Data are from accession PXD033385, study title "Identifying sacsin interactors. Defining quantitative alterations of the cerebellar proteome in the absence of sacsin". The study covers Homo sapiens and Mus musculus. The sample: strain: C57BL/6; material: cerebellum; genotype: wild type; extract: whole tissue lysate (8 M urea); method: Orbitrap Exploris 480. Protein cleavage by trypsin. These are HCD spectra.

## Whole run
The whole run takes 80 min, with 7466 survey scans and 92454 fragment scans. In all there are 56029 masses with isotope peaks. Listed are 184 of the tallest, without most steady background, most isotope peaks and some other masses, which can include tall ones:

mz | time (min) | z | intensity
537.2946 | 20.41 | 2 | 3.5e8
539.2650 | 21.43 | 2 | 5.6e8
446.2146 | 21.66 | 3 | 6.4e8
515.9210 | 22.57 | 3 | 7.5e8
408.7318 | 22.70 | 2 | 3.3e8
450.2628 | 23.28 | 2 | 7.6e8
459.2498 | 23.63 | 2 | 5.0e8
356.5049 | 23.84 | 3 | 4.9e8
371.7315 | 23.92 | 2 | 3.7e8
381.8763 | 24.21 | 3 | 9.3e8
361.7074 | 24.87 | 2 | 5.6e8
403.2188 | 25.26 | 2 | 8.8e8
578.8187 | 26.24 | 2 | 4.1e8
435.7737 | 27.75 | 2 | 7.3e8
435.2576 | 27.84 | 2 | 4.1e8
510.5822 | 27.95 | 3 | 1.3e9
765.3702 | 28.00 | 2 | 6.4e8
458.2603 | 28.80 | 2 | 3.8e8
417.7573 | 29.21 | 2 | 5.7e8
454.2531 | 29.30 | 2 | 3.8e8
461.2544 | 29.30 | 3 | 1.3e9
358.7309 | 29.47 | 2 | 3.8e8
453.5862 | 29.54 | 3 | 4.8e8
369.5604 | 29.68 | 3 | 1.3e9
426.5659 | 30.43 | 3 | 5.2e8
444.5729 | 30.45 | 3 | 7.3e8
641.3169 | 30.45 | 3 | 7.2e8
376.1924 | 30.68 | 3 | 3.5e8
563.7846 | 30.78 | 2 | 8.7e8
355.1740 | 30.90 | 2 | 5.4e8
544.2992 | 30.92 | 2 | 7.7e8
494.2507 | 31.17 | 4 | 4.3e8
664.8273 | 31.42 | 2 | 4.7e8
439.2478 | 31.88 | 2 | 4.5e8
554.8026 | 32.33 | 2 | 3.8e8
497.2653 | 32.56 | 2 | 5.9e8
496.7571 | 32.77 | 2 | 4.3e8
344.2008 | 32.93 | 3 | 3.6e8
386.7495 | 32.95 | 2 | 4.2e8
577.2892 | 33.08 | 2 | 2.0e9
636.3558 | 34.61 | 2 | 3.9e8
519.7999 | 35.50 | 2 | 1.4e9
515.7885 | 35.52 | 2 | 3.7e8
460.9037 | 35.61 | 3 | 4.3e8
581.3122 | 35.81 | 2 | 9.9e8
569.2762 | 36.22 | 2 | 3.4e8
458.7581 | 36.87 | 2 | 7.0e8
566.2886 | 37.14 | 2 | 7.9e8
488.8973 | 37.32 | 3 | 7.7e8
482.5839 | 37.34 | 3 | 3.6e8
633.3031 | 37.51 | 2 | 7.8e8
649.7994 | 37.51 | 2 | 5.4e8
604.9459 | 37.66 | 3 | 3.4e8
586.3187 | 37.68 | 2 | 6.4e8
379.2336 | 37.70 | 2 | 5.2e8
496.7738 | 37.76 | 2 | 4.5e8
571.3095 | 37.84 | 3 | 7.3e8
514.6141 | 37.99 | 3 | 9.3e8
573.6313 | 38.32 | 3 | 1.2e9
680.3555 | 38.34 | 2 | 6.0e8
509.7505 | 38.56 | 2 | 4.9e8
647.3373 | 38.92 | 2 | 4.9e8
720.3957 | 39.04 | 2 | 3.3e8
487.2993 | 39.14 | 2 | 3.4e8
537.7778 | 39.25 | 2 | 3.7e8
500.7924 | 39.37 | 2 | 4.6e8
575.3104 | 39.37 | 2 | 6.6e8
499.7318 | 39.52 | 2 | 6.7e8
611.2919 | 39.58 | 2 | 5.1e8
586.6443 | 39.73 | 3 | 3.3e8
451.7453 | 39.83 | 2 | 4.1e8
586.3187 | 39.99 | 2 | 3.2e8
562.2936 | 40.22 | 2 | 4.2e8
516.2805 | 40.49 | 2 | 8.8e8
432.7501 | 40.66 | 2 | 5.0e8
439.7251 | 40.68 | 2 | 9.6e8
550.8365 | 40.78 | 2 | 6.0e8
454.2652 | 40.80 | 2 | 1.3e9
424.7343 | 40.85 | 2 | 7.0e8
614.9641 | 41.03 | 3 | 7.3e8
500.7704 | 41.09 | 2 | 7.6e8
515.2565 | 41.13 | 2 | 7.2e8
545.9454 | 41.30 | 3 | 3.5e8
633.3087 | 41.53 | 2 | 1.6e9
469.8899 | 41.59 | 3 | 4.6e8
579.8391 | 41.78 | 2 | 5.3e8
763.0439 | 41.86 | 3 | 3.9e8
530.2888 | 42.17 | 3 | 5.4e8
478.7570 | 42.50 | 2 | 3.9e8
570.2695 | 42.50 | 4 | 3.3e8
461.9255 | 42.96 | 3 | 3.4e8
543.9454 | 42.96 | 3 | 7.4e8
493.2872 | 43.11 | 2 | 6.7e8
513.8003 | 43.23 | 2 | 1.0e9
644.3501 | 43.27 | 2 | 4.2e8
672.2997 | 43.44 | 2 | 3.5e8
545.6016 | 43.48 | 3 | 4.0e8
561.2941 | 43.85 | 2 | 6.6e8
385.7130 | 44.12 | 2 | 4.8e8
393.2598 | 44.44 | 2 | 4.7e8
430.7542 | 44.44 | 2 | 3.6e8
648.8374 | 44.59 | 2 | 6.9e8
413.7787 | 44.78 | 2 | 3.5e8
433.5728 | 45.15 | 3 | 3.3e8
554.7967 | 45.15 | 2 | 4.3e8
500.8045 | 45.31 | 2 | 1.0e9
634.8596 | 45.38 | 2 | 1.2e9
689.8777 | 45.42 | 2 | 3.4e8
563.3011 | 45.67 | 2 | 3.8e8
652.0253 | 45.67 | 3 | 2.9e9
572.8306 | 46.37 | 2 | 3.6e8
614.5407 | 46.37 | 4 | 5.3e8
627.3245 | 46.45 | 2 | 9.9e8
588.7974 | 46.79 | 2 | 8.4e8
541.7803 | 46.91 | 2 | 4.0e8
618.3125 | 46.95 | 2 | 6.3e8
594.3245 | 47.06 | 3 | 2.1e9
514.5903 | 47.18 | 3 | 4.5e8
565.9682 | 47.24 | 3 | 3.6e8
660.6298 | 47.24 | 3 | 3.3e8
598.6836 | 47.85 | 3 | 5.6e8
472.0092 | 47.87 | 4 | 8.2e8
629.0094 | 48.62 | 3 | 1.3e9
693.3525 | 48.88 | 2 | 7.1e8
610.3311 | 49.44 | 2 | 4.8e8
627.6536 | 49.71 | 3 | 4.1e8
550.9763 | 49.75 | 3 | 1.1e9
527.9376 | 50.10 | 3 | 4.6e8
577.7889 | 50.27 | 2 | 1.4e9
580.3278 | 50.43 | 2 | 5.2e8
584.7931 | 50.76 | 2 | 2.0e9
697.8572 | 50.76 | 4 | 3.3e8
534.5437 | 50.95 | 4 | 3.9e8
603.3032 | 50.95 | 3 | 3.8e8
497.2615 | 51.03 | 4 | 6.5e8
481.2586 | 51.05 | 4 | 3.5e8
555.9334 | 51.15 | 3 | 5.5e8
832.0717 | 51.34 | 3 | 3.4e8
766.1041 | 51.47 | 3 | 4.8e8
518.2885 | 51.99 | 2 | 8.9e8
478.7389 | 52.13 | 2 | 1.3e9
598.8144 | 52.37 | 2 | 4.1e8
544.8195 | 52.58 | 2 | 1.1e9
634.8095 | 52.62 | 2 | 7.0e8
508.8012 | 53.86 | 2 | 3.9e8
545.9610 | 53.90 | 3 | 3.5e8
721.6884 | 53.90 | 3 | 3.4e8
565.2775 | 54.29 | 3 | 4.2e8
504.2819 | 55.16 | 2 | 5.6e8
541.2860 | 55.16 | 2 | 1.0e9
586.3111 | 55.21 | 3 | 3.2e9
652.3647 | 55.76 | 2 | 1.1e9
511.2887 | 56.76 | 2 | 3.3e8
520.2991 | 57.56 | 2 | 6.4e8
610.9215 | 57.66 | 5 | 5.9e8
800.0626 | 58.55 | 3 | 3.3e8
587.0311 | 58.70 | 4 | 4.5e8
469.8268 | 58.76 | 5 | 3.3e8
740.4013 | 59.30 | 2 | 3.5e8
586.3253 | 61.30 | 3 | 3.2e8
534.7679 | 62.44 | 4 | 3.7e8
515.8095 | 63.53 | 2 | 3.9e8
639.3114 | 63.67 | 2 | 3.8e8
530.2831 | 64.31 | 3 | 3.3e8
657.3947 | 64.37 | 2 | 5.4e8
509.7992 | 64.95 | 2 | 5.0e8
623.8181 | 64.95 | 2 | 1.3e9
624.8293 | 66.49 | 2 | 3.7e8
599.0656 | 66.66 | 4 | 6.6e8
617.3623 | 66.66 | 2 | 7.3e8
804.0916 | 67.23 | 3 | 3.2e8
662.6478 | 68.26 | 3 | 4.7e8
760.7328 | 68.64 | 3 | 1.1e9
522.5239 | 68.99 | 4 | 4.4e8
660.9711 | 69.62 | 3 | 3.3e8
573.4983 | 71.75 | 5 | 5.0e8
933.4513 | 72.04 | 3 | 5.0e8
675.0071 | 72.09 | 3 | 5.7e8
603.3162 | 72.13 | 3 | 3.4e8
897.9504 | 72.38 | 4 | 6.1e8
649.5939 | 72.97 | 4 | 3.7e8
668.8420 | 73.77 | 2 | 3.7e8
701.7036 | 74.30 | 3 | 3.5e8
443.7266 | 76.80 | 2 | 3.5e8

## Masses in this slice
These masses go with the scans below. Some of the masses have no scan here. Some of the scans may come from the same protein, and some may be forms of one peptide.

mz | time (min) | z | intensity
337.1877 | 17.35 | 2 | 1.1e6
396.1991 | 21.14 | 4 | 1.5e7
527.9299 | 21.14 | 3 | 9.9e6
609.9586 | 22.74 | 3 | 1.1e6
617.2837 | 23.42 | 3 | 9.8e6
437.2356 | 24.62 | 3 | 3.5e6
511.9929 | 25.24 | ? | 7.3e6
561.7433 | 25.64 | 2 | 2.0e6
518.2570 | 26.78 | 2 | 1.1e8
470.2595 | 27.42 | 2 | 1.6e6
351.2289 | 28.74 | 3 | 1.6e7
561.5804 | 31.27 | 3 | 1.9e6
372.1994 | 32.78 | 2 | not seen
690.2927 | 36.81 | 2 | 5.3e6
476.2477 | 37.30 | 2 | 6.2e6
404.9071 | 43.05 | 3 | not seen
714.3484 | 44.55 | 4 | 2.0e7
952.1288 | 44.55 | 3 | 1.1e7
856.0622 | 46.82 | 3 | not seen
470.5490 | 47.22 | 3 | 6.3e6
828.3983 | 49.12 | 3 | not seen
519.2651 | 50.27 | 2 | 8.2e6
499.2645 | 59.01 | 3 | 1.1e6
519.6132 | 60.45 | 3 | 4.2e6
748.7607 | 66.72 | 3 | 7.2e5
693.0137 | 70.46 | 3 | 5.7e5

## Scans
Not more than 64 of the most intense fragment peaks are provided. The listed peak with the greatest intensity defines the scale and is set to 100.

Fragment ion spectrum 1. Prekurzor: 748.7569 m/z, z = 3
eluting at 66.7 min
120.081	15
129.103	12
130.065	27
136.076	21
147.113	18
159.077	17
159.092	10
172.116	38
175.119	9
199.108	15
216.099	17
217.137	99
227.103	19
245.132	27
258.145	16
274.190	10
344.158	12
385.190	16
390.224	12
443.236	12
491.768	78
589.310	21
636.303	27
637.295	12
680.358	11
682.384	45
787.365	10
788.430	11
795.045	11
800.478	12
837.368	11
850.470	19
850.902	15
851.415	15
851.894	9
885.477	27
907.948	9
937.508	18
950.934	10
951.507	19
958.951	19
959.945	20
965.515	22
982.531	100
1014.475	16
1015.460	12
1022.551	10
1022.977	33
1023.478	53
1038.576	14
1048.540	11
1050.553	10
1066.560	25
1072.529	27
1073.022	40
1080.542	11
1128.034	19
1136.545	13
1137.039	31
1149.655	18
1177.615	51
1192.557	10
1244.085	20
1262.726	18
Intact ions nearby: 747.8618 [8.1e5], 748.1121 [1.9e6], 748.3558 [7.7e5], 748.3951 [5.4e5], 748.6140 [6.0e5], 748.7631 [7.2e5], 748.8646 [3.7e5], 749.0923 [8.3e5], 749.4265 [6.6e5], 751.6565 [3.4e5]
Interpreted peaks:
175.119: y1 +R
788.430: y7
885.477: y8 +P
443.236: y8(2+)
982.531: y9 +P
491.768: y9(2+)
129.103: b2(2+) +KK
800.478: b7
1149.655: b10 +YSV
1262.726: b11 +L
965.515: y9-NH3
258.145: int. SVA
136.076: Y immonium
Possible sequences:
#1 KKTDTLLYSVLPPSVANELR (confidence 90%)

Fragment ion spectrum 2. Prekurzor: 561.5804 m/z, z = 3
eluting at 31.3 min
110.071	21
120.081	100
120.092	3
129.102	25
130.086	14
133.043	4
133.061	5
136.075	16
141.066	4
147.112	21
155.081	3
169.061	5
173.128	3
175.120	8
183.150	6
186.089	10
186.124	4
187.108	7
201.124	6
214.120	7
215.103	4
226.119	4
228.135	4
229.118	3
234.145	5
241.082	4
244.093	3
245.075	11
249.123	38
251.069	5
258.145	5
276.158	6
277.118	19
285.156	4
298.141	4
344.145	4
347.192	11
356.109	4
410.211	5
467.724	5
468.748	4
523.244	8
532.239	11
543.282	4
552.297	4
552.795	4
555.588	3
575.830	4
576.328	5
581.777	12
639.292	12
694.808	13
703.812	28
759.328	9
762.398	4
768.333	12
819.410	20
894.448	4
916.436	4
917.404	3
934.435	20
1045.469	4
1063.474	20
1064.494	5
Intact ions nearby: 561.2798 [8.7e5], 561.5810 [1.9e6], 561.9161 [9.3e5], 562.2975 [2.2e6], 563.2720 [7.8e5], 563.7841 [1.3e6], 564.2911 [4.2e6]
Interpreted peaks:
147.112: y1 +K
234.145: y2 +S
576.328: y4 +RW
762.398: y6 +GE
819.410: y7 +G
410.211: y7(2+)
934.435: y8 +D
467.724: y8(2+)
1063.474: y9 +E
532.239: y9(2+)
581.777: y10(2+) +V
639.292: y11(2+) +D
703.812: y12(2+) +E
768.333: y13(2+) +E
277.118: b2 +FE
129.102: y1-H2O
130.086: y1-NH3
916.436: y8-H2O
917.404: y8-NH3
1045.469: y9-H2O
523.244: y9-H2O(2+)
694.808: y12-H2O(2+)
759.328: y13-H2O(2+)
249.123: a2
187.108: int. DV-CO
201.124: int. VE-CO
215.103: int. DV
229.118: int. VE
244.093: int. GGE
245.075: int. ED
344.145: int. EDV
120.081: F immonium
Possible sequences:
#1 FEEDVEDGGERWSK (confidence 99%)

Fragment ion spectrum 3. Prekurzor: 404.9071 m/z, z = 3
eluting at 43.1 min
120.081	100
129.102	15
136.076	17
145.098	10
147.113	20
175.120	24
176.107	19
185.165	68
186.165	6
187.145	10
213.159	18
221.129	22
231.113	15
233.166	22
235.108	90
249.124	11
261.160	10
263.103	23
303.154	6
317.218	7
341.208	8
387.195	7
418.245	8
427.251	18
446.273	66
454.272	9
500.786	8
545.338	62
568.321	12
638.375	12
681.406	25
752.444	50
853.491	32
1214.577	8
Interpreted peaks:
147.113: y1 +K
317.218: y3 +GL
454.272: y4 +H
568.321: y5 +N
681.406: y6 +L
341.208: y6(2+)
752.444: y7 +A
853.491: y8 +T
427.251: y8(2+)
500.786: y9(2+) +F
213.159: b2 +VL
129.102: y1-H2O
418.245: y8-H2O(2+)
185.165: a2
221.129: int. FT-CO
231.113: int. FT-H2O
233.166: int. LF-CO
249.124: int. FT
261.160: int. LF
120.081: F immonium
Possible sequences:
#1 VLFTALNHGLK (confidence 99%)

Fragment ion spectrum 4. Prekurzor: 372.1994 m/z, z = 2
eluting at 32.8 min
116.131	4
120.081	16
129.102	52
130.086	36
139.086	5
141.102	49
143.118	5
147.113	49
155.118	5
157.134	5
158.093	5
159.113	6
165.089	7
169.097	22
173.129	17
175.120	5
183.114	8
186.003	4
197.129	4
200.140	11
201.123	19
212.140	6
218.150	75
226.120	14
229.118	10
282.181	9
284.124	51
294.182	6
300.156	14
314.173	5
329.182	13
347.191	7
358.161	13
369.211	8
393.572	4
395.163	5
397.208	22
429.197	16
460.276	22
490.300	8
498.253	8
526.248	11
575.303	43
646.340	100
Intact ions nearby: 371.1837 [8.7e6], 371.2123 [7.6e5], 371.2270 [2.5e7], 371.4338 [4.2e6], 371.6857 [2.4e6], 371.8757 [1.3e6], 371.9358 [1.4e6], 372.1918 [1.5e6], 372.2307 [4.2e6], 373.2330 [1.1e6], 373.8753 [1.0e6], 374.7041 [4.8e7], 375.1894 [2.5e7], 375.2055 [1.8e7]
Interpreted peaks:
147.113: y1 +K
218.150: y2 +A
347.191: y3 +E
460.276: y4 +L
575.303: y5 +D
646.340: y6 +A
169.097: b2 +PA
284.124: b3 +D
397.208: b4 +L
526.248: b5 +E
129.102: y1-H2O
130.086: y1-NH3
200.140: y2-H2O
201.123: y2-NH3
329.182: y3-H2O
141.102: a2
369.211: a4
498.253: a5
229.118: int. DL
300.156: int. ADL
314.173: int. LEA
358.161: int. DLE
429.197: int. ADLE
Possible sequences:
#1 PADLEAK (confidence 99%)

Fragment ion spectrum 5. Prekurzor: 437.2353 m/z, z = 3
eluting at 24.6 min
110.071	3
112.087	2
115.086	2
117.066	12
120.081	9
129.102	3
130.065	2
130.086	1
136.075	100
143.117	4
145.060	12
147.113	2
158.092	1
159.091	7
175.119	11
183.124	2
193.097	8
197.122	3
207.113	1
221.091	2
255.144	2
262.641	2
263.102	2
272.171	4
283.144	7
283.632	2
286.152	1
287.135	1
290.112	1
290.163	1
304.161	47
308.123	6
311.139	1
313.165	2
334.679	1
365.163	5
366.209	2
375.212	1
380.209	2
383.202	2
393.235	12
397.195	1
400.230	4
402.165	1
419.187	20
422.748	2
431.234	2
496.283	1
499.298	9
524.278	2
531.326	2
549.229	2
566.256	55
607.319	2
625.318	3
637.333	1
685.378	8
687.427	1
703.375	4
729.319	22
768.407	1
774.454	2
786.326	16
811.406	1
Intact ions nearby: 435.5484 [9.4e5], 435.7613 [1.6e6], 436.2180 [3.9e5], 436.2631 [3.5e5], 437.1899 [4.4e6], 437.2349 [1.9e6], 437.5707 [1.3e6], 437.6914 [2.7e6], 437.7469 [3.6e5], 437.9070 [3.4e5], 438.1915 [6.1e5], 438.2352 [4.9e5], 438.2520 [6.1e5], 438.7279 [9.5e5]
Interpreted peaks:
175.119: y1 +R
272.171: y2 +P
400.230: y3 +Q
499.298: y4 +V
685.378: y5 +W
393.235: b3 +RVH
197.122: b3(2+)
524.278: b4 +M
262.641: b4(2+)
625.318: b5 +T
313.165: b5(2+)
811.406: b6 +W
158.092: y1-NH3
255.144: y2-NH3
383.202: y3-NH3
334.679: y5-NH3(2+)
768.407: y6-H2O
120.081: b2-NH3(2+)
607.319: b5-H2O
304.161: b5-H2O(2+)
496.283: a4
431.234: parent-H2O(3+)
110.071: H immonium
112.087: R-NH3 immonium
159.091: W immonium
Possible sequences:
#1 RVHMTWVQPR (confidence 99%)
Looks chimeric with: SGYFDER [z=2] - b2 145.060, b3 308.123, y3 419.187, y4 566.256, y5 729.319

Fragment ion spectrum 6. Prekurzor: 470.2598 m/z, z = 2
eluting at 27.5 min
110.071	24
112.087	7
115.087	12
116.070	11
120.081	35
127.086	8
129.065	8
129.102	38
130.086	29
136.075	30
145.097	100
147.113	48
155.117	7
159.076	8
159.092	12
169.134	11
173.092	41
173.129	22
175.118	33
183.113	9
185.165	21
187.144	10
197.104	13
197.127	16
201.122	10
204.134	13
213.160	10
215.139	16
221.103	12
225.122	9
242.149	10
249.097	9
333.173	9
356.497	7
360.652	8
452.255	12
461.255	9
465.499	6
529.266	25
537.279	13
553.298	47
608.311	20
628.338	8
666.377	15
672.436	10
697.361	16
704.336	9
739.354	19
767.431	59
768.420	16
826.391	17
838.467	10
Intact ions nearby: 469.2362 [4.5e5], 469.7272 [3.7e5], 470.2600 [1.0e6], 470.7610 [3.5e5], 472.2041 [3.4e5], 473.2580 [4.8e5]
Interpreted peaks:
147.113: y1 +K
452.255: y4 +GTF
553.298: y5 +T
666.377: y6 +I
767.431: y7 +T
838.467: y8 +A
173.092: b2 +TA
129.102: y1-H2O
130.086: y1-NH3
145.097: a2
461.255: parent-H2O(2+)
159.076: int. TG
187.144: int. TI-CO
197.127: int. TI-H2O
215.139: int. TI
120.081: F immonium
Possible sequences:
#1 TATITGTFK (confidence 99%)

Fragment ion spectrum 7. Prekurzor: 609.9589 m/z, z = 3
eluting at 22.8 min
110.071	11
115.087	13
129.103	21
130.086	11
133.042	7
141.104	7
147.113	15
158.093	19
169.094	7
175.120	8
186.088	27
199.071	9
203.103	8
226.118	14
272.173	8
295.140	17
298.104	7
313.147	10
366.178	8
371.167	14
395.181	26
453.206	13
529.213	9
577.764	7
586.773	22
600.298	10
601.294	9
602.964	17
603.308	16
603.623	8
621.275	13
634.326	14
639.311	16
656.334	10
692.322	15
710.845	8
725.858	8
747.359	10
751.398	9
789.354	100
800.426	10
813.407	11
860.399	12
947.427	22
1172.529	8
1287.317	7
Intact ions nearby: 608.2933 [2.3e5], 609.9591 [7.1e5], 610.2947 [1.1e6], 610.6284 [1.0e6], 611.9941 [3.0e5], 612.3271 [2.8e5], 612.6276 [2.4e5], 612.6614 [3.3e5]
Interpreted peaks:
147.113: y1 +K
621.275: y5
789.354: y7 +PA
395.181: y7(2+)
860.399: y8 +A
947.427: y9 +S
1172.529: y11 +PQ
586.773: y11(2+)
186.088: b2 +NA
371.167: b4 +GQ
656.334: b7 +VVS
129.103: y1-H2O
130.086: y1-NH3
577.764: y11-H2O(2+)
453.206: b5-NH3
639.311: b7-NH3
158.093: a2
226.118: int. PQ
133.042: C(cam) immonium
Possible sequences:
#1 NAGQVVSPQSAPAC[Carbamidomethyl]AENK (confidence 90%)

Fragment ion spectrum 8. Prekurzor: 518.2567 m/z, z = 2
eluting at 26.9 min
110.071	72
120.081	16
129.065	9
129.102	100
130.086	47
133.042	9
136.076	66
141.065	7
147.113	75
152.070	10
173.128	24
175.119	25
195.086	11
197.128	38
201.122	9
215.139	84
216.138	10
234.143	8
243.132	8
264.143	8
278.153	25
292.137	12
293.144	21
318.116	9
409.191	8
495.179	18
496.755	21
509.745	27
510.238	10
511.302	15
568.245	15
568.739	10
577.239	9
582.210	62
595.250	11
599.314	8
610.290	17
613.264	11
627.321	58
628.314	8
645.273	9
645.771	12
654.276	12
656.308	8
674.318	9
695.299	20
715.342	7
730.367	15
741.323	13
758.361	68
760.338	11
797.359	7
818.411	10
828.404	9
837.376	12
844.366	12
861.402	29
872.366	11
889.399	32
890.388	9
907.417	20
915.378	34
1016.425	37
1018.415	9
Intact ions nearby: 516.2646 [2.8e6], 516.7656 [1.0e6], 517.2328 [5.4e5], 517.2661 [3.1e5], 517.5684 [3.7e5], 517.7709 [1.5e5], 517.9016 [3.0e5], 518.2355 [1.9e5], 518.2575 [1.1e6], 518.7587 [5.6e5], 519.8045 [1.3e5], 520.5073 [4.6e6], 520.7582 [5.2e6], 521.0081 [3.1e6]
Interpreted peaks:
147.113: y1 +K
278.153: y2 +M
409.191: y3 +M
627.321: b5
758.361: b6 +M
889.399: b7 +M
129.102: y1-H2O
130.086: y1-NH3
610.290: b5-NH3
730.367: a6
861.402: a7
509.745: parent-NH3(2+)
Possible sequences:
#1 [Carbamyl]-RLQGEMMK (confidence 80%)

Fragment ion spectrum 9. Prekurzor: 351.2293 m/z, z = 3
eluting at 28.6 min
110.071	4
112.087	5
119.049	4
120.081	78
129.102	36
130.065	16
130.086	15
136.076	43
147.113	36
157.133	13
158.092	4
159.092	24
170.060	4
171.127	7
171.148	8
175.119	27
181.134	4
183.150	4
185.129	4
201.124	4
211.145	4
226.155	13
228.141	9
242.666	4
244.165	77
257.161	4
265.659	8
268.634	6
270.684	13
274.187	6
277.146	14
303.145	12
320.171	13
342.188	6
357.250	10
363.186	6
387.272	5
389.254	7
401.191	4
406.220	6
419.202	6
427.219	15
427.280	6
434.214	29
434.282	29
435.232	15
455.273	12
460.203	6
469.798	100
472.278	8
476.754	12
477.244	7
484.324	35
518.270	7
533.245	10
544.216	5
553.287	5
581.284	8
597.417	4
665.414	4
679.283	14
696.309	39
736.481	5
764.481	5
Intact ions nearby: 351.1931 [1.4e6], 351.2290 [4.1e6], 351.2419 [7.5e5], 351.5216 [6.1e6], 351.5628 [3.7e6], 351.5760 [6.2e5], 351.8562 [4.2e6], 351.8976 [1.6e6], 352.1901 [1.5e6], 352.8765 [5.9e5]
Interpreted peaks:
175.119: y1 +R
274.187: y2 +V
387.272: y3 +I
484.324: y4 +P
242.666: y4(2+)
434.282: y7(2+) +NRI
469.798: y8(2+) +A
185.129: b2 +LA
455.273: b4 +NR
228.141: b4(2+)
665.414: b6 +IP
158.092: y1-NH3
257.161: y2-NH3
736.481: y6-NH3
157.133: a2
427.280: a4
342.188: int. ANR
112.087: R-NH3 immonium
Possible sequences:
#1 LANRIPIVR (confidence 99%)
Looks chimeric with: YRNFDIPK [z=3] - y1 147.113, y2 244.165, b2 320.171, y3 357.250, b3 434.214, y4 472.278, b4 581.284, b5 696.309

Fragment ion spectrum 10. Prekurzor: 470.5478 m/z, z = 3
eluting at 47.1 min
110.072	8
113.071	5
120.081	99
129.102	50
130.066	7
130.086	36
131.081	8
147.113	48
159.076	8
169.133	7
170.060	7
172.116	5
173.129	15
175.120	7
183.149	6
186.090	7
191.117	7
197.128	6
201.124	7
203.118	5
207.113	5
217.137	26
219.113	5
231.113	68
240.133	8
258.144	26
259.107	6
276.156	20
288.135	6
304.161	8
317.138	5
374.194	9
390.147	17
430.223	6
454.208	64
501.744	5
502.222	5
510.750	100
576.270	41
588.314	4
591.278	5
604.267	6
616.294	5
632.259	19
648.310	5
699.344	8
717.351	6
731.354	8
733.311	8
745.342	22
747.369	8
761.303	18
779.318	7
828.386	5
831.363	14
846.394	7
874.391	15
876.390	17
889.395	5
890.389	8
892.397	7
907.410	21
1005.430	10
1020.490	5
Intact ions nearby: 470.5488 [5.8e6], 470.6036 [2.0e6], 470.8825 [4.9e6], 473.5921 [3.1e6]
Interpreted peaks:
147.113: y1 +K
276.156: y2 +E
591.278: y4 +WE
747.369: y5 +R
374.194: y5(2+)
907.410: y6 +C[Carbamidomethyl]
454.208: y6(2+)
1020.490: y7 +L
510.750: y7(2+)
576.270: y8(2+) +M
259.107: b2 +[Glu->pyro-Glu]-EF
390.147: b3 +M
1005.430: b7
632.259: b9(2+) +EE
129.102: y1-H2O
130.086: y1-NH3
258.144: y2-H2O
130.066: y2-NH3(2+)
889.395: y6-H2O
890.389: y6-NH3
501.744: y7-H2O(2+)
231.113: a2
317.138: int. C[Carbamidomethyl]R
430.223: int. LC[Carbamidomethyl]R
120.081: F immonium
Possible sequences:
#1 [Glu->pyro-Glu]-EFMLC[Carbamidomethyl]RWEEK (confidence 75%)

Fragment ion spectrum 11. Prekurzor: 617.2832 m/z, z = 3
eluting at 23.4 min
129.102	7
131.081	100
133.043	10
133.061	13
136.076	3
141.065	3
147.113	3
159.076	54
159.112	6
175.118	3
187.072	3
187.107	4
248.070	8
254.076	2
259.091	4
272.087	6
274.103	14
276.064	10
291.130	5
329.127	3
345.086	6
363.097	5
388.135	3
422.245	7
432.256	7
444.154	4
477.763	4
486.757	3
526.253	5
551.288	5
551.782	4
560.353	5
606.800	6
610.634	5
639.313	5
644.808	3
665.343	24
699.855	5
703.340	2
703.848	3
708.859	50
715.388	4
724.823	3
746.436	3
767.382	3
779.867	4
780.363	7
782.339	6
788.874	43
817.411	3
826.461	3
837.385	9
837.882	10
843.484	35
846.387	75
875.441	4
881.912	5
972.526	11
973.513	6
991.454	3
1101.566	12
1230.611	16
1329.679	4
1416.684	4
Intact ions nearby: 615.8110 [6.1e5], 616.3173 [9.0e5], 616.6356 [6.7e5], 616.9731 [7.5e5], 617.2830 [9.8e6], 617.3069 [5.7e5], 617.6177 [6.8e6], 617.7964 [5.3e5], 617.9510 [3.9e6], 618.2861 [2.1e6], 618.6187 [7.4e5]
Interpreted peaks:
147.113: y1 +K
432.256: y3 +RE
560.353: y4 +K
746.436: y5 +W
843.484: y6 +P
422.245: y6(2+)
972.526: y7 +E
1101.566: y8 +E
551.288: y8(2+)
1230.611: y9 +E
1329.679: y10 +V
665.343: y10(2+)
708.859: y11(2+) +S
788.874: y12(2+) +C[Carbamidomethyl]
526.253: y12(3+)
846.387: y13(2+) +D
881.912: y14(2+) +A
159.076: b2 +SA
274.103: b3 +D
129.102: y1-H2O
826.461: y6-NH3
477.763: y7-H2O(2+)
606.800: y9-H2O(2+)
699.855: y11-H2O(2+)
779.867: y12-H2O(2+)
780.363: y12-NH3(2+)
837.385: y13-H2O(2+)
837.882: y13-NH3(2+)
141.065: b2-H2O
131.081: a2
159.112: int. SV-CO
187.072: int. AD
187.107: int. SV
248.070: int. C[Carbamidomethyl]S
259.091: int. EE
276.064: int. DC[Carbamidomethyl]
345.086: int. DC[Carbamidomethyl]S-H2O
363.097: int. DC[Carbamidomethyl]S
388.135: int. EEE
133.043: C(cam) immonium
Possible sequences:
#1 SADC[Carbamidomethyl]SVEEEPWKREK (confidence 99%)

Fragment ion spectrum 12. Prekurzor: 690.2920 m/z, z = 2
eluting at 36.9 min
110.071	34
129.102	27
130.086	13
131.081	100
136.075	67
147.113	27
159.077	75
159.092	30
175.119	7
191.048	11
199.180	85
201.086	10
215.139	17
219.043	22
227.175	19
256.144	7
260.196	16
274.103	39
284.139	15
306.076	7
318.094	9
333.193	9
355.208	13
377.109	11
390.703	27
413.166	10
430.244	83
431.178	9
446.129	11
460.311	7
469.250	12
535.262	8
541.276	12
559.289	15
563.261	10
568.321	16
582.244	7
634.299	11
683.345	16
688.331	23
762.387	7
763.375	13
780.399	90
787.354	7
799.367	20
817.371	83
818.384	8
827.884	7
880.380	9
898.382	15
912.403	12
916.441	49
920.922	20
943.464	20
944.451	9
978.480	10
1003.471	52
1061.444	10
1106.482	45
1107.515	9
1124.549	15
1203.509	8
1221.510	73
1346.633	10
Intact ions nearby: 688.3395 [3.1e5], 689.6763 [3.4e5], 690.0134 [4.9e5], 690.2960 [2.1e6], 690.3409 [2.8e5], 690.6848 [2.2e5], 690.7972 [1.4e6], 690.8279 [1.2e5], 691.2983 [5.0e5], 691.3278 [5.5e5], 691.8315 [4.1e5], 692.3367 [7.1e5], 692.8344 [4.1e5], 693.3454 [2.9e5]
Relative to scan 11, the neutral mass is about 470.26 Da lighter. The peaks in common include scan 11's b2, b3 and y1.
Interpreted peaks:
147.113: y1 +K
333.193: y2 +W
430.244: y3 +P
559.289: y4 +E
688.331: y5 +E
817.371: y6 +E
916.441: y7 +V
1003.471: y8 +S
1106.482: y9 +C
1221.510: y10 +D
159.077: b2 +SA
274.103: b3 +D
377.109: b4 +C
129.102: y1-H2O
130.086: y1-NH3
541.276: y4-H2O
799.367: y6-H2O
1203.509: y10-H2O
446.129: b5-H2O
131.081: a2
191.048: int. CS
219.043: int. DC
256.144: int. PW-CO
284.139: int. PW
306.076: int. DCS
159.092: W immonium
Possible sequences:
#1 SADCSVEEEPWK (confidence 99%)

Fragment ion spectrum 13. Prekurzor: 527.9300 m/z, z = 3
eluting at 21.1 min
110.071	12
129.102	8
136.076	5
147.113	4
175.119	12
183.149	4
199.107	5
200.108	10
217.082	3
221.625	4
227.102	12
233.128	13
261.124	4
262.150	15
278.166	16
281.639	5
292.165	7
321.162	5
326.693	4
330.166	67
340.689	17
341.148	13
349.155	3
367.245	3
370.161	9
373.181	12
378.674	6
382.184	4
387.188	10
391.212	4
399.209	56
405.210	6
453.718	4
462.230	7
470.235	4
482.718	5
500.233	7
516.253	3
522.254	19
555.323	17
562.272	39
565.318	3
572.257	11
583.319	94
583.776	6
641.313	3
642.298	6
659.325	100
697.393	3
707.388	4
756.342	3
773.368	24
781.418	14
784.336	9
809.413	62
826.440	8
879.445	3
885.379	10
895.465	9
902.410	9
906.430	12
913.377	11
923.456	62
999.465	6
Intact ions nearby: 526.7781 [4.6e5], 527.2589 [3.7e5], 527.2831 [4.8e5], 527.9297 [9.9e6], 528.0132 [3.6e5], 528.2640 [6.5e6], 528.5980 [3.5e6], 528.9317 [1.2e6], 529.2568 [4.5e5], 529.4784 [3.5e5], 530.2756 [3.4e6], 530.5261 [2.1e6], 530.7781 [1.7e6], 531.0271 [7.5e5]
Interpreted peaks:
175.119: y1 +R
262.150: y2 +S
399.209: y3 +H
200.108: y3(2+)
562.272: y4 +Y
281.639: y4(2+)
659.325: y5 +P
330.166: y5(2+)
773.368: y6 +N
387.188: y6(2+)
902.410: y7 +E
999.465: y8 +P
500.233: y8(2+)
217.082: b2 +TD
373.181: b3 +R
470.235: b4 +P
583.319: b5 +L
292.165: b5(2+)
340.689: b6(2+) +P
809.413: b7 +E
405.210: b7(2+)
923.456: b8 +N
462.230: b8(2+)
382.184: y3-NH3
641.313: y5-H2O
642.298: y5-NH3
321.162: y5-H2O(2+)
756.342: y6-NH3
378.674: y6-NH3(2+)
885.379: y7-NH3
906.430: b8-NH3
453.718: b8-NH3(2+)
583.776: b10-NH3(2+)
555.323: a5
781.418: a7
895.465: a8
522.254: parent-NH3(3+)
199.107: int. PE-CO
227.102: int. PE
233.128: int. PY-CO
261.124: int. PY
367.245: int. RPL
110.071: H immonium
136.076: Y immonium
Possible sequences:
#1 TDRPLPENPYHSR (confidence 99%)

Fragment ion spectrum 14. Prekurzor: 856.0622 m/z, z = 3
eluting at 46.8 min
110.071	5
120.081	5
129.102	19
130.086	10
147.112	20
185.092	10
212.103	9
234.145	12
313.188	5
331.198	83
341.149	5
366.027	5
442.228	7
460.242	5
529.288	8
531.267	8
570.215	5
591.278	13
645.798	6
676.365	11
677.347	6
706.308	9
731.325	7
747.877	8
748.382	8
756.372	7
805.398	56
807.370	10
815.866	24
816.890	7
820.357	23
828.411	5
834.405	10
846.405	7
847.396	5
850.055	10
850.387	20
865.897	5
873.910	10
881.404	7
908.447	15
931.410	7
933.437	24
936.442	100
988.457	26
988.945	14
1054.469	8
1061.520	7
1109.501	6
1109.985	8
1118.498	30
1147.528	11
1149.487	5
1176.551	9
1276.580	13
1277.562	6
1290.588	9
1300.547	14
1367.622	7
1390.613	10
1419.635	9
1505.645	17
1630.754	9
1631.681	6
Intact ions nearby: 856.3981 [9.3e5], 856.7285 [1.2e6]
Interpreted peaks:
147.112: y1 +K
234.145: y2 +S
331.198: y3 +P
460.242: y4 +E
591.278: y5 +M
706.308: y6 +D
820.357: y7 +N
933.437: y8 +L
1061.520: y9 +K
531.267: y9(2+)
1176.551: y10 +D
1290.588: y11 +N
645.798: y11(2+)
1419.635: y12 +E
1630.754: y14 +PN
815.866: y14(2+)
881.404: y15(2+) +M
529.288: b4
676.365: b5 +F
805.398: b6 +E
936.442: b7 +M
1147.528: b9 +PN
1276.580: b10 +E
1390.613: b11 +N
1505.645: b12 +D
873.910: b14(2+) +KL
988.457: b16(2+) +ND
1118.498: b18(2+) +ME
129.102: y1-H2O
130.086: y1-NH3
313.188: y3-H2O
442.228: y4-H2O
807.370: y14-NH3(2+)
1109.501: b18-H2O(2+)
1109.985: b18-NH3(2+)
908.447: a7
850.055: parent-H2O(3+)
850.387: parent-NH3(3+)
185.092: int. PS
212.103: int. PN
570.215: int. PNEND
120.081: F immonium
Possible sequences:
#1 LRC[Carbamidomethyl]VFEMPNENDKLNDMEPSK (confidence 99%)

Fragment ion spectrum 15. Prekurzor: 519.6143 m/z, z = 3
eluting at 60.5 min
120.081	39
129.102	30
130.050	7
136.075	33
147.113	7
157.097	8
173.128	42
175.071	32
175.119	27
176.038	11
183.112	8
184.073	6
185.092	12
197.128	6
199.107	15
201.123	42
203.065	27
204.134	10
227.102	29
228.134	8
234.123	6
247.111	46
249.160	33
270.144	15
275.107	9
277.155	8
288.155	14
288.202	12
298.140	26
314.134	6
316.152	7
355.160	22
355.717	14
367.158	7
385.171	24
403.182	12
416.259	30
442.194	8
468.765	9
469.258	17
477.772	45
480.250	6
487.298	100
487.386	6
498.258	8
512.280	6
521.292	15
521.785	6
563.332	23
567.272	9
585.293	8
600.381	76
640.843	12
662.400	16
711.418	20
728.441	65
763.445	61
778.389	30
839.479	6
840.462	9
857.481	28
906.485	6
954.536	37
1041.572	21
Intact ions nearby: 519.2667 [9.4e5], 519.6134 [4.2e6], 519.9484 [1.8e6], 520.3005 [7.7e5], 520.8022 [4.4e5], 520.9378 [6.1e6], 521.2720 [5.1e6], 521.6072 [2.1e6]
Interpreted peaks:
175.119: y1 +R
288.202: y2 +L
416.259: y3 +Q
487.298: y4 +A
600.381: y5 +L
728.441: y6 +Q
857.481: y7 +E
954.536: y8 +P
477.772: y8(2+)
1041.572: y9 +S
521.292: y9(2+)
203.065: b2 +DS
316.152: b3 +I
403.182: b4 +S
711.418: y6-NH3
839.479: y7-H2O
840.462: y7-NH3
468.765: y8-H2O(2+)
469.258: y8-NH3(2+)
512.280: y9-H2O(2+)
298.140: b3-H2O
385.171: b4-H2O
498.258: b5-H2O
585.293: b6-H2O
175.071: a2
288.155: a3
157.097: int. SP-CO
173.128: int. SI-CO
183.112: int. SI-H2O
185.092: int. SP
199.107: int. PE-CO
201.123: int. SI
227.102: int. PE
314.134: int. SPE
355.160: int. PEQ
442.194: int. SPEQ
Possible sequences:
#1 DSISLSPEQLAQLR (confidence 99%)

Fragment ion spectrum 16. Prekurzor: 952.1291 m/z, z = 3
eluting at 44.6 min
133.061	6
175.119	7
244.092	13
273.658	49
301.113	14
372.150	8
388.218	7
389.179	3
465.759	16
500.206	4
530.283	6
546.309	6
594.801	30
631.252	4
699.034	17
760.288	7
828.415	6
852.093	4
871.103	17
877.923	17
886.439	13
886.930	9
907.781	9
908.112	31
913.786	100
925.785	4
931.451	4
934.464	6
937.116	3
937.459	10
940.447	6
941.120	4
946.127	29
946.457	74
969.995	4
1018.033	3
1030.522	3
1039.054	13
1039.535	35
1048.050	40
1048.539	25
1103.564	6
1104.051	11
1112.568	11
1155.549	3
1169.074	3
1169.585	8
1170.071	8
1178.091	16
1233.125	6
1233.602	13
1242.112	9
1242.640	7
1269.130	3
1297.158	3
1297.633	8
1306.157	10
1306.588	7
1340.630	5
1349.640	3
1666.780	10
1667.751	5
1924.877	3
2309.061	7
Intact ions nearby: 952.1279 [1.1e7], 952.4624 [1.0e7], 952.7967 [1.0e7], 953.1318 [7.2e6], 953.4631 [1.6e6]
Interpreted peaks:
175.119: y1 +R
546.309: y5
273.658: y5(2+)
465.759: y9(2+)
530.283: y10(2+) +E
594.801: y11(2+) +E
886.439: y16(2+)
1048.050: y19(2+) +PLL
1112.568: y20(2+) +E
1178.091: y21(2+) +M
1242.112: y22(2+) +Q
852.093: y23(3+) +A
1306.157: y24(2+) +G
871.103: y24(3+)
913.786: y25(3+) +Q
244.092: b2 +DQ
301.113: b3 +G
372.150: b4 +A
500.206: b5 +Q
631.252: b6 +M
760.288: b7 +E
1666.780: b15
1924.877: b17 +EE
2309.061: b21
1340.630: b25(2+)
877.923: y16-NH3(2+)
934.464: y17-NH3(2+)
1039.054: y19-H2O(2+)
1039.535: y19-NH3(2+)
1103.564: y20-H2O(2+)
1104.051: y20-NH3(2+)
1169.074: y21-H2O(2+)
1169.585: y21-NH3(2+)
1233.125: y22-H2O(2+)
1233.602: y22-NH3(2+)
1269.130: y23-NH3(2+)
1297.158: y24-H2O(2+)
1297.633: y24-NH3(2+)
946.127: parent-H2O(3+)
946.457: parent-NH3(3+)
Possible sequences:
#1 DQGAQMEPLLPTRNDEEAVVDRGGTR (confidence 90%)

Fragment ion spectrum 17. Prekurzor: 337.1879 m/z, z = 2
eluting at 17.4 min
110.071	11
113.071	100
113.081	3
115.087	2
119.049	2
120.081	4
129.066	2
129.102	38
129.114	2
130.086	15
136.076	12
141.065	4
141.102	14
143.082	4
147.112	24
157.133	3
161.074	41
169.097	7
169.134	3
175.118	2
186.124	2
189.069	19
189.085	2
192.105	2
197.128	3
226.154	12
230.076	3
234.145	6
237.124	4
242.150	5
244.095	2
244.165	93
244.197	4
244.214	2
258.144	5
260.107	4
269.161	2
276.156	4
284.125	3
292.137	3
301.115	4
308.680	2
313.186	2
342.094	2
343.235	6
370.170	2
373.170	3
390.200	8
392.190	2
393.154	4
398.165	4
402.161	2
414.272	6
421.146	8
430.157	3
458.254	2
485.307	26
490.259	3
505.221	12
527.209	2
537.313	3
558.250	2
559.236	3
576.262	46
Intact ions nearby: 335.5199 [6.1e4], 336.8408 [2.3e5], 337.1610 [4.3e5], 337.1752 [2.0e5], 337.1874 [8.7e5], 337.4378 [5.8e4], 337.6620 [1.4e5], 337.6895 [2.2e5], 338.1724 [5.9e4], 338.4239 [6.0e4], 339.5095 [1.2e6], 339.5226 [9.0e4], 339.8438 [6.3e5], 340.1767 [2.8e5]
Interpreted peaks:
147.112: y1 +K
244.165: y2 +P
343.235: y3 +V
414.272: y4 +A
485.307: y5 +A
308.680: y6(2+) +M
189.069: b2 +GM
260.107: b3 +A
129.102: y1-H2O
130.086: y1-NH3
226.154: y2-H2O
161.074: a2
242.150: int. AAV
Possible sequences:
#1 GMAAVPK (confidence 99%)

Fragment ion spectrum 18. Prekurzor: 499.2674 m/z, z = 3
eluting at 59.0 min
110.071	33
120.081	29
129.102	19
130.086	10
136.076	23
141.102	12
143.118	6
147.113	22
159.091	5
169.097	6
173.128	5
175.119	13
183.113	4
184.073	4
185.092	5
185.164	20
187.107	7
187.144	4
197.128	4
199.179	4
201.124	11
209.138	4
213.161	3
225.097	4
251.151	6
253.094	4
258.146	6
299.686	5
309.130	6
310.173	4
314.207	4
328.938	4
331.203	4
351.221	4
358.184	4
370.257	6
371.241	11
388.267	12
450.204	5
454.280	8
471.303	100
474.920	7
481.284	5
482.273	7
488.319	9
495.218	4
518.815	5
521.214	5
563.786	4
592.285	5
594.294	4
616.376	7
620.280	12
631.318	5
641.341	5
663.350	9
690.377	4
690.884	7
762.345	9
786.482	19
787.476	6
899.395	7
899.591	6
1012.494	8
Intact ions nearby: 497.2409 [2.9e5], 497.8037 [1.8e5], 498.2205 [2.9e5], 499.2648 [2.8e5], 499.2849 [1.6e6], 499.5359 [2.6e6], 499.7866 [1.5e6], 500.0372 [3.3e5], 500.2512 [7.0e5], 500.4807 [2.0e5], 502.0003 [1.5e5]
Interpreted peaks:
147.113: y1 +K
310.173: y2 +Y
631.318: y5 +SSF
762.345: y6 +M
899.395: y7 +H
450.204: y7(2+)
1012.494: y8 +L
663.350: y11(2+) +SLL
474.920: y12(3+) +P
169.097: b2 +AP
129.102: y1-H2O
130.086: y1-NH3
141.102: a2
314.207: int. SLL
110.071: H immonium
120.081: F immonium
136.076: Y immonium
Possible sequences:
#1 APSLLLHMSSFYK as its M+2 isotope (confidence 99%)

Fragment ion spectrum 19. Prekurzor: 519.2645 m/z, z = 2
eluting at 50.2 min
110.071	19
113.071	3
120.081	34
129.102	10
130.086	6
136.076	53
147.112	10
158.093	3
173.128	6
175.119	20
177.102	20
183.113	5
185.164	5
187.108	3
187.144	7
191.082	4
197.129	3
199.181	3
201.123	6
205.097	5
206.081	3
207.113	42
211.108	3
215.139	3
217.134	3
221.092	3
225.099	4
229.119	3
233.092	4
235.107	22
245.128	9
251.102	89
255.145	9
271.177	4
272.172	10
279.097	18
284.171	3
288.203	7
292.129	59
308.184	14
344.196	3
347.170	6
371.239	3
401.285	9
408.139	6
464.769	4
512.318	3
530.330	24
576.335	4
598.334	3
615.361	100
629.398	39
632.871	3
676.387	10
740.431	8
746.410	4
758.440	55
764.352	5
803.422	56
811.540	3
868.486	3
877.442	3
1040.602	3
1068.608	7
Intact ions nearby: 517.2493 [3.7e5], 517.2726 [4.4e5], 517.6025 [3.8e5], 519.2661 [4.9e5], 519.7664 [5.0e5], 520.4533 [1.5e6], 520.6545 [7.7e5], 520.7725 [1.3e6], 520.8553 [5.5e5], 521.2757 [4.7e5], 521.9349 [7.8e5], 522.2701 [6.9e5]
Interpreted peaks:
175.119: y1 +R
272.172: y2 +P
371.239: y3 +V
615.361: y5 +PF
308.184: y5(2+)
803.422: y7 +GM
235.107: b2 +AY
292.129: b3 +G
158.093: y1-NH3
255.145: y2-NH3
598.334: y5-NH3
207.113: a2
197.129: int. VP
217.134: int. PF-CO
221.092: int. YG
245.128: int. PF
344.196: int. PFV
120.081: F immonium
136.076: Y immonium
Possible sequences:
#1 AYGMPFVPR (confidence 99%)

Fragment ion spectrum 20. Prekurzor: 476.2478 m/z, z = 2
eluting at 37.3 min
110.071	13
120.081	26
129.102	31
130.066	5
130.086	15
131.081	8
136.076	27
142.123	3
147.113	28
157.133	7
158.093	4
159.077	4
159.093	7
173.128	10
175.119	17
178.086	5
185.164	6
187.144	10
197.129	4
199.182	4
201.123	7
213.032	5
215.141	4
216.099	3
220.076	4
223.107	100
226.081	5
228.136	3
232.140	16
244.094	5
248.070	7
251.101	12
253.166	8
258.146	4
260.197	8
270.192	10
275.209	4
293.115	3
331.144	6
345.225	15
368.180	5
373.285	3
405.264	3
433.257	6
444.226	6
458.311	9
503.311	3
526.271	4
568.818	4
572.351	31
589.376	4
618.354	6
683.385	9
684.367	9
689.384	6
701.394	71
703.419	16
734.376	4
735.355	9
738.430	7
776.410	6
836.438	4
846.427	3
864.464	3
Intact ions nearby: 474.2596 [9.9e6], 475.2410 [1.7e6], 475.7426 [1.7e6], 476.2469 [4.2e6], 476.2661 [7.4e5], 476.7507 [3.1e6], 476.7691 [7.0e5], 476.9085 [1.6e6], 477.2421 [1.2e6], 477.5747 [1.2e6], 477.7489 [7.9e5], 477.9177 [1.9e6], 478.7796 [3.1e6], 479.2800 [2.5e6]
Interpreted peaks:
175.119: y1 +R
232.140: y2 +G
345.225: y3 +L
458.311: y4 +L
572.351: y5 +N
701.394: y6 +E
864.464: y7 +Y
251.101: b2 +SY
158.093: y1-NH3
683.385: y6-H2O
684.367: y6-NH3
223.107: a2
216.099: int. EN-CO
226.081: int. EN-H2O
228.136: int. NL
244.094: int. EN
293.115: int. YE
136.076: Y immonium
Possible sequences:
#1 SYENLLGR (confidence 99%)

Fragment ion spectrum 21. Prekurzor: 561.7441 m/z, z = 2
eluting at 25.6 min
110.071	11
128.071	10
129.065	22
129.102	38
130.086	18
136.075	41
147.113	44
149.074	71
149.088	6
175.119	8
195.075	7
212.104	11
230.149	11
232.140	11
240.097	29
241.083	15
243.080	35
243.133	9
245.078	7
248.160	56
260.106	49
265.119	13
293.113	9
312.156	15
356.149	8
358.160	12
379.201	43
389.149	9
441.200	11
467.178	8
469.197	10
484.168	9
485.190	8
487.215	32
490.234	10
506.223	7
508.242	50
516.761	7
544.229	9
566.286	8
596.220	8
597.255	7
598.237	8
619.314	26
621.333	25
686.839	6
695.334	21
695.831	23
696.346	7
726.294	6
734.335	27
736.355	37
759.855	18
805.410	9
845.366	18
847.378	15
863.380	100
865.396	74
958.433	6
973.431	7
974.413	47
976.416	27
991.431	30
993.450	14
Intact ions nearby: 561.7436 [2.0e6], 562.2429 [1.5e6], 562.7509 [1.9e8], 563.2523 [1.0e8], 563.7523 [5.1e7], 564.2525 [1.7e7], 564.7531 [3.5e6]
Interpreted peaks:
147.113: y1 +K
248.160: y2 +T
506.223: y4 +E[Dehydrated]M[Oxidation]
619.314: y5 +I
734.335: y6 +D
863.380: y7 +E
991.431: y8 +Q
260.106: b2 +MQ
389.149: b3 +E
129.102: y1-H2O
130.086: y1-NH3
230.149: y2-H2O
845.366: y7-H2O
973.431: y8-H2O
974.413: y8-NH3
487.215: y8-H2O(2+)
243.080: b2-NH3
358.160: int. EDI
Possible sequences:
#1 MQEDIE[Dehydrated]M[Oxidation]TK (confidence 65%)
#2 MQEDIEM[Oxidation]T[Dehydrated]K (confidence 20%)
The doubt is over which residue is modified.

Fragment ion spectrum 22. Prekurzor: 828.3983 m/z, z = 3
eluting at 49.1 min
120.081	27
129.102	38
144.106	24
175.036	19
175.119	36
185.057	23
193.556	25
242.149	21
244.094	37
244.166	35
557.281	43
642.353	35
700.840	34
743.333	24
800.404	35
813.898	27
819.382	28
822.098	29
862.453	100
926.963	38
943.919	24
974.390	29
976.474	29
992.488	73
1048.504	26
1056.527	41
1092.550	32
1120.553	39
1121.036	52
Compared with scan 16, this peptide measures about 371.19 Da lighter. Shared peaks include that scan's b2 and y1. Moved by the same mass, divided by the ion's charge: scan 16's y16(2+) to 700.840 (y12(2+) here), y19(2+) to 862.453 (y15(2+) here), y20(2+) to 926.963 (y16(2+) here), y21(2+) to 992.488 (y17(2+) here), y22(2+) to 1056.527 (y18(2+) here).
Interpreted peaks:
175.119: y1 +R
700.840: y12(2+)
862.453: y15(2+) +PLL
926.963: y16(2+) +E
992.488: y17(2+) +M
1056.527: y18(2+) +Q
1120.553: y20(2+) +GA
244.094: b2 +DQ
Possible sequences:
#1 DQGAQMEPLLPTRNDEEAVVDR (confidence 90%)

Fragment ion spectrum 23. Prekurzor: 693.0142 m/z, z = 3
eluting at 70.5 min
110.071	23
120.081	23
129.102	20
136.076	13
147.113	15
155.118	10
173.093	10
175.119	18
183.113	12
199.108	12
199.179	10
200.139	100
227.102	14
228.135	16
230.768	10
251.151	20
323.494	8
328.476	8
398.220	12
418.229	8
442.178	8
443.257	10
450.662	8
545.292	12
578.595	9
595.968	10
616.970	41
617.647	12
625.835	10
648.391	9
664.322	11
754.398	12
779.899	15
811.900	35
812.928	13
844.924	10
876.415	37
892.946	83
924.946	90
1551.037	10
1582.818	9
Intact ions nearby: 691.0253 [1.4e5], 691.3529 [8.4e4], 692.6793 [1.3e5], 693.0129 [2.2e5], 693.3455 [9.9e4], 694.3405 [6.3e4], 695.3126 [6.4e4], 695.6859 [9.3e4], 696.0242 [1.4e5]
Interpreted peaks:
175.119: y1 +R
648.391: y5
625.835: y10(2+)
754.398: y13(2+) +AAD
811.900: y14(2+) +D
876.415: y15(2+) +E
924.946: y16(2+) +P
616.970: y16(3+)
228.135: b2 +NI
779.899: y14-CH4SO(2+)
892.946: y16-CH4SO(2+)
200.139: a2
199.108: int. PE-CO
227.102: int. PE
120.081: F immonium
Possible sequences:
#1 NIPEDAADM[Oxidation]ARLDFNLVR as its M+1 isotope (confidence 90%)

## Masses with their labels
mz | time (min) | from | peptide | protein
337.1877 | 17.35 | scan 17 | GMAAVPK | Gad1
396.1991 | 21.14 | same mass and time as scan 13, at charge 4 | TDRPLPENPYHSR | Ndufa8
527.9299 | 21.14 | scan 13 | TDRPLPENPYHSR | Ndufa8
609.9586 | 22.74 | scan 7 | NAGQVVSPQSAPAC[Carbamidomethyl]AENK | Slc4a10
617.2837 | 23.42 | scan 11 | SADC[Carbamidomethyl]SVEEEPWKREK | Slc1a2
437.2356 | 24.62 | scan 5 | RVHMTWVQPR | Psmd13
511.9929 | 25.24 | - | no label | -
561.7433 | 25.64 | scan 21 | MQEDIE[Dehydrated]M[Oxidation]TK (site uncertain) | Slc1a2
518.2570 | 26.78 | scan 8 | [Carbamyl]-RLQGEMMK (uncertain) | Vapa, if the peptide is right
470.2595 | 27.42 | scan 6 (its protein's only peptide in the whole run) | TATITGTFK | Adgrb1 (rests on one peptide)
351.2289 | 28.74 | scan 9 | LANRIPIVR | Slc4a10
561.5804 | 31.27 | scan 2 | FEEDVEDGGERWSK | Slc4a10 (or a close relative)
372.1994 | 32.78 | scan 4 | PADLEAK | Gad1
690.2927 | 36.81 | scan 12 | SADCSVEEEPWK | Slc1a2
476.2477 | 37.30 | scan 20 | SYENLLGR | Ajm1
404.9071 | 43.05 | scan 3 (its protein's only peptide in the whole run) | VLFTALNHGLK | Smpd1 (rests on one peptide)
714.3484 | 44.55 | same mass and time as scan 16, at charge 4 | DQGAQMEPLLPTRNDEEAVVDRGGTR | Slc4a10
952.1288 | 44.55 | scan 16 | DQGAQMEPLLPTRNDEEAVVDRGGTR | Slc4a10
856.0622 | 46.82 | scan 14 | LRC[Carbamidomethyl]VFEMPNENDKLNDMEPSK | Vapa
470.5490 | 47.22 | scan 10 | [Glu->pyro-Glu]-EFMLC[Carbamidomethyl]RWEEK (uncertain) | Ndufa8, if the peptide is right
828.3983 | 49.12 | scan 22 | DQGAQMEPLLPTRNDEEAVVDR | Slc4a10
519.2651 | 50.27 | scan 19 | AYGMPFVPR | Ajm1
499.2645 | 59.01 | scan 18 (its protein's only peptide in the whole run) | APSLLLHMSSFYK as its M+2 isotope | Cntnap4 (rests on one peptide)
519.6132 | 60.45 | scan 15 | DSISLSPEQLAQLR | Ca1
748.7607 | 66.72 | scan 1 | KKTDTLLYSVLPPSVANELR | Gucy1b1
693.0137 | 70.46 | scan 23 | NIPEDAADM[Oxidation]ARLDFNLVR as its M+1 isotope | Atic

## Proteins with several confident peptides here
- Scans 2, 7, 9, 16 and 22: 5 peptides of Sodium-driven chloride bicarbonate exchanger (Slc4a10, Q5DTL9). These scans cover residues 5-30, 143-156, 229-237 and 255-272 of its 1118 residues. 1 of the peptides could also come from a close relative.
- Scans 4 and 17: 2 peptides of Glutamate decarboxylase 1 (Gad1, P48318). These scans cover residues 274-280 and 320-326 of its 593 residues.
- Scans 11, 12 and 21: 3 peptides of Excitatory amino acid transporter 2 (Slc1a2, P43006). These scans cover residues 509-517 and 558-572 of its 572 residues.
- Scans 19 and 20: 2 peptides of Apical junction component 1 homolog (Ajm1, A2AJA9). These scans cover residues 351-359 and 468-475 of its 974 residues.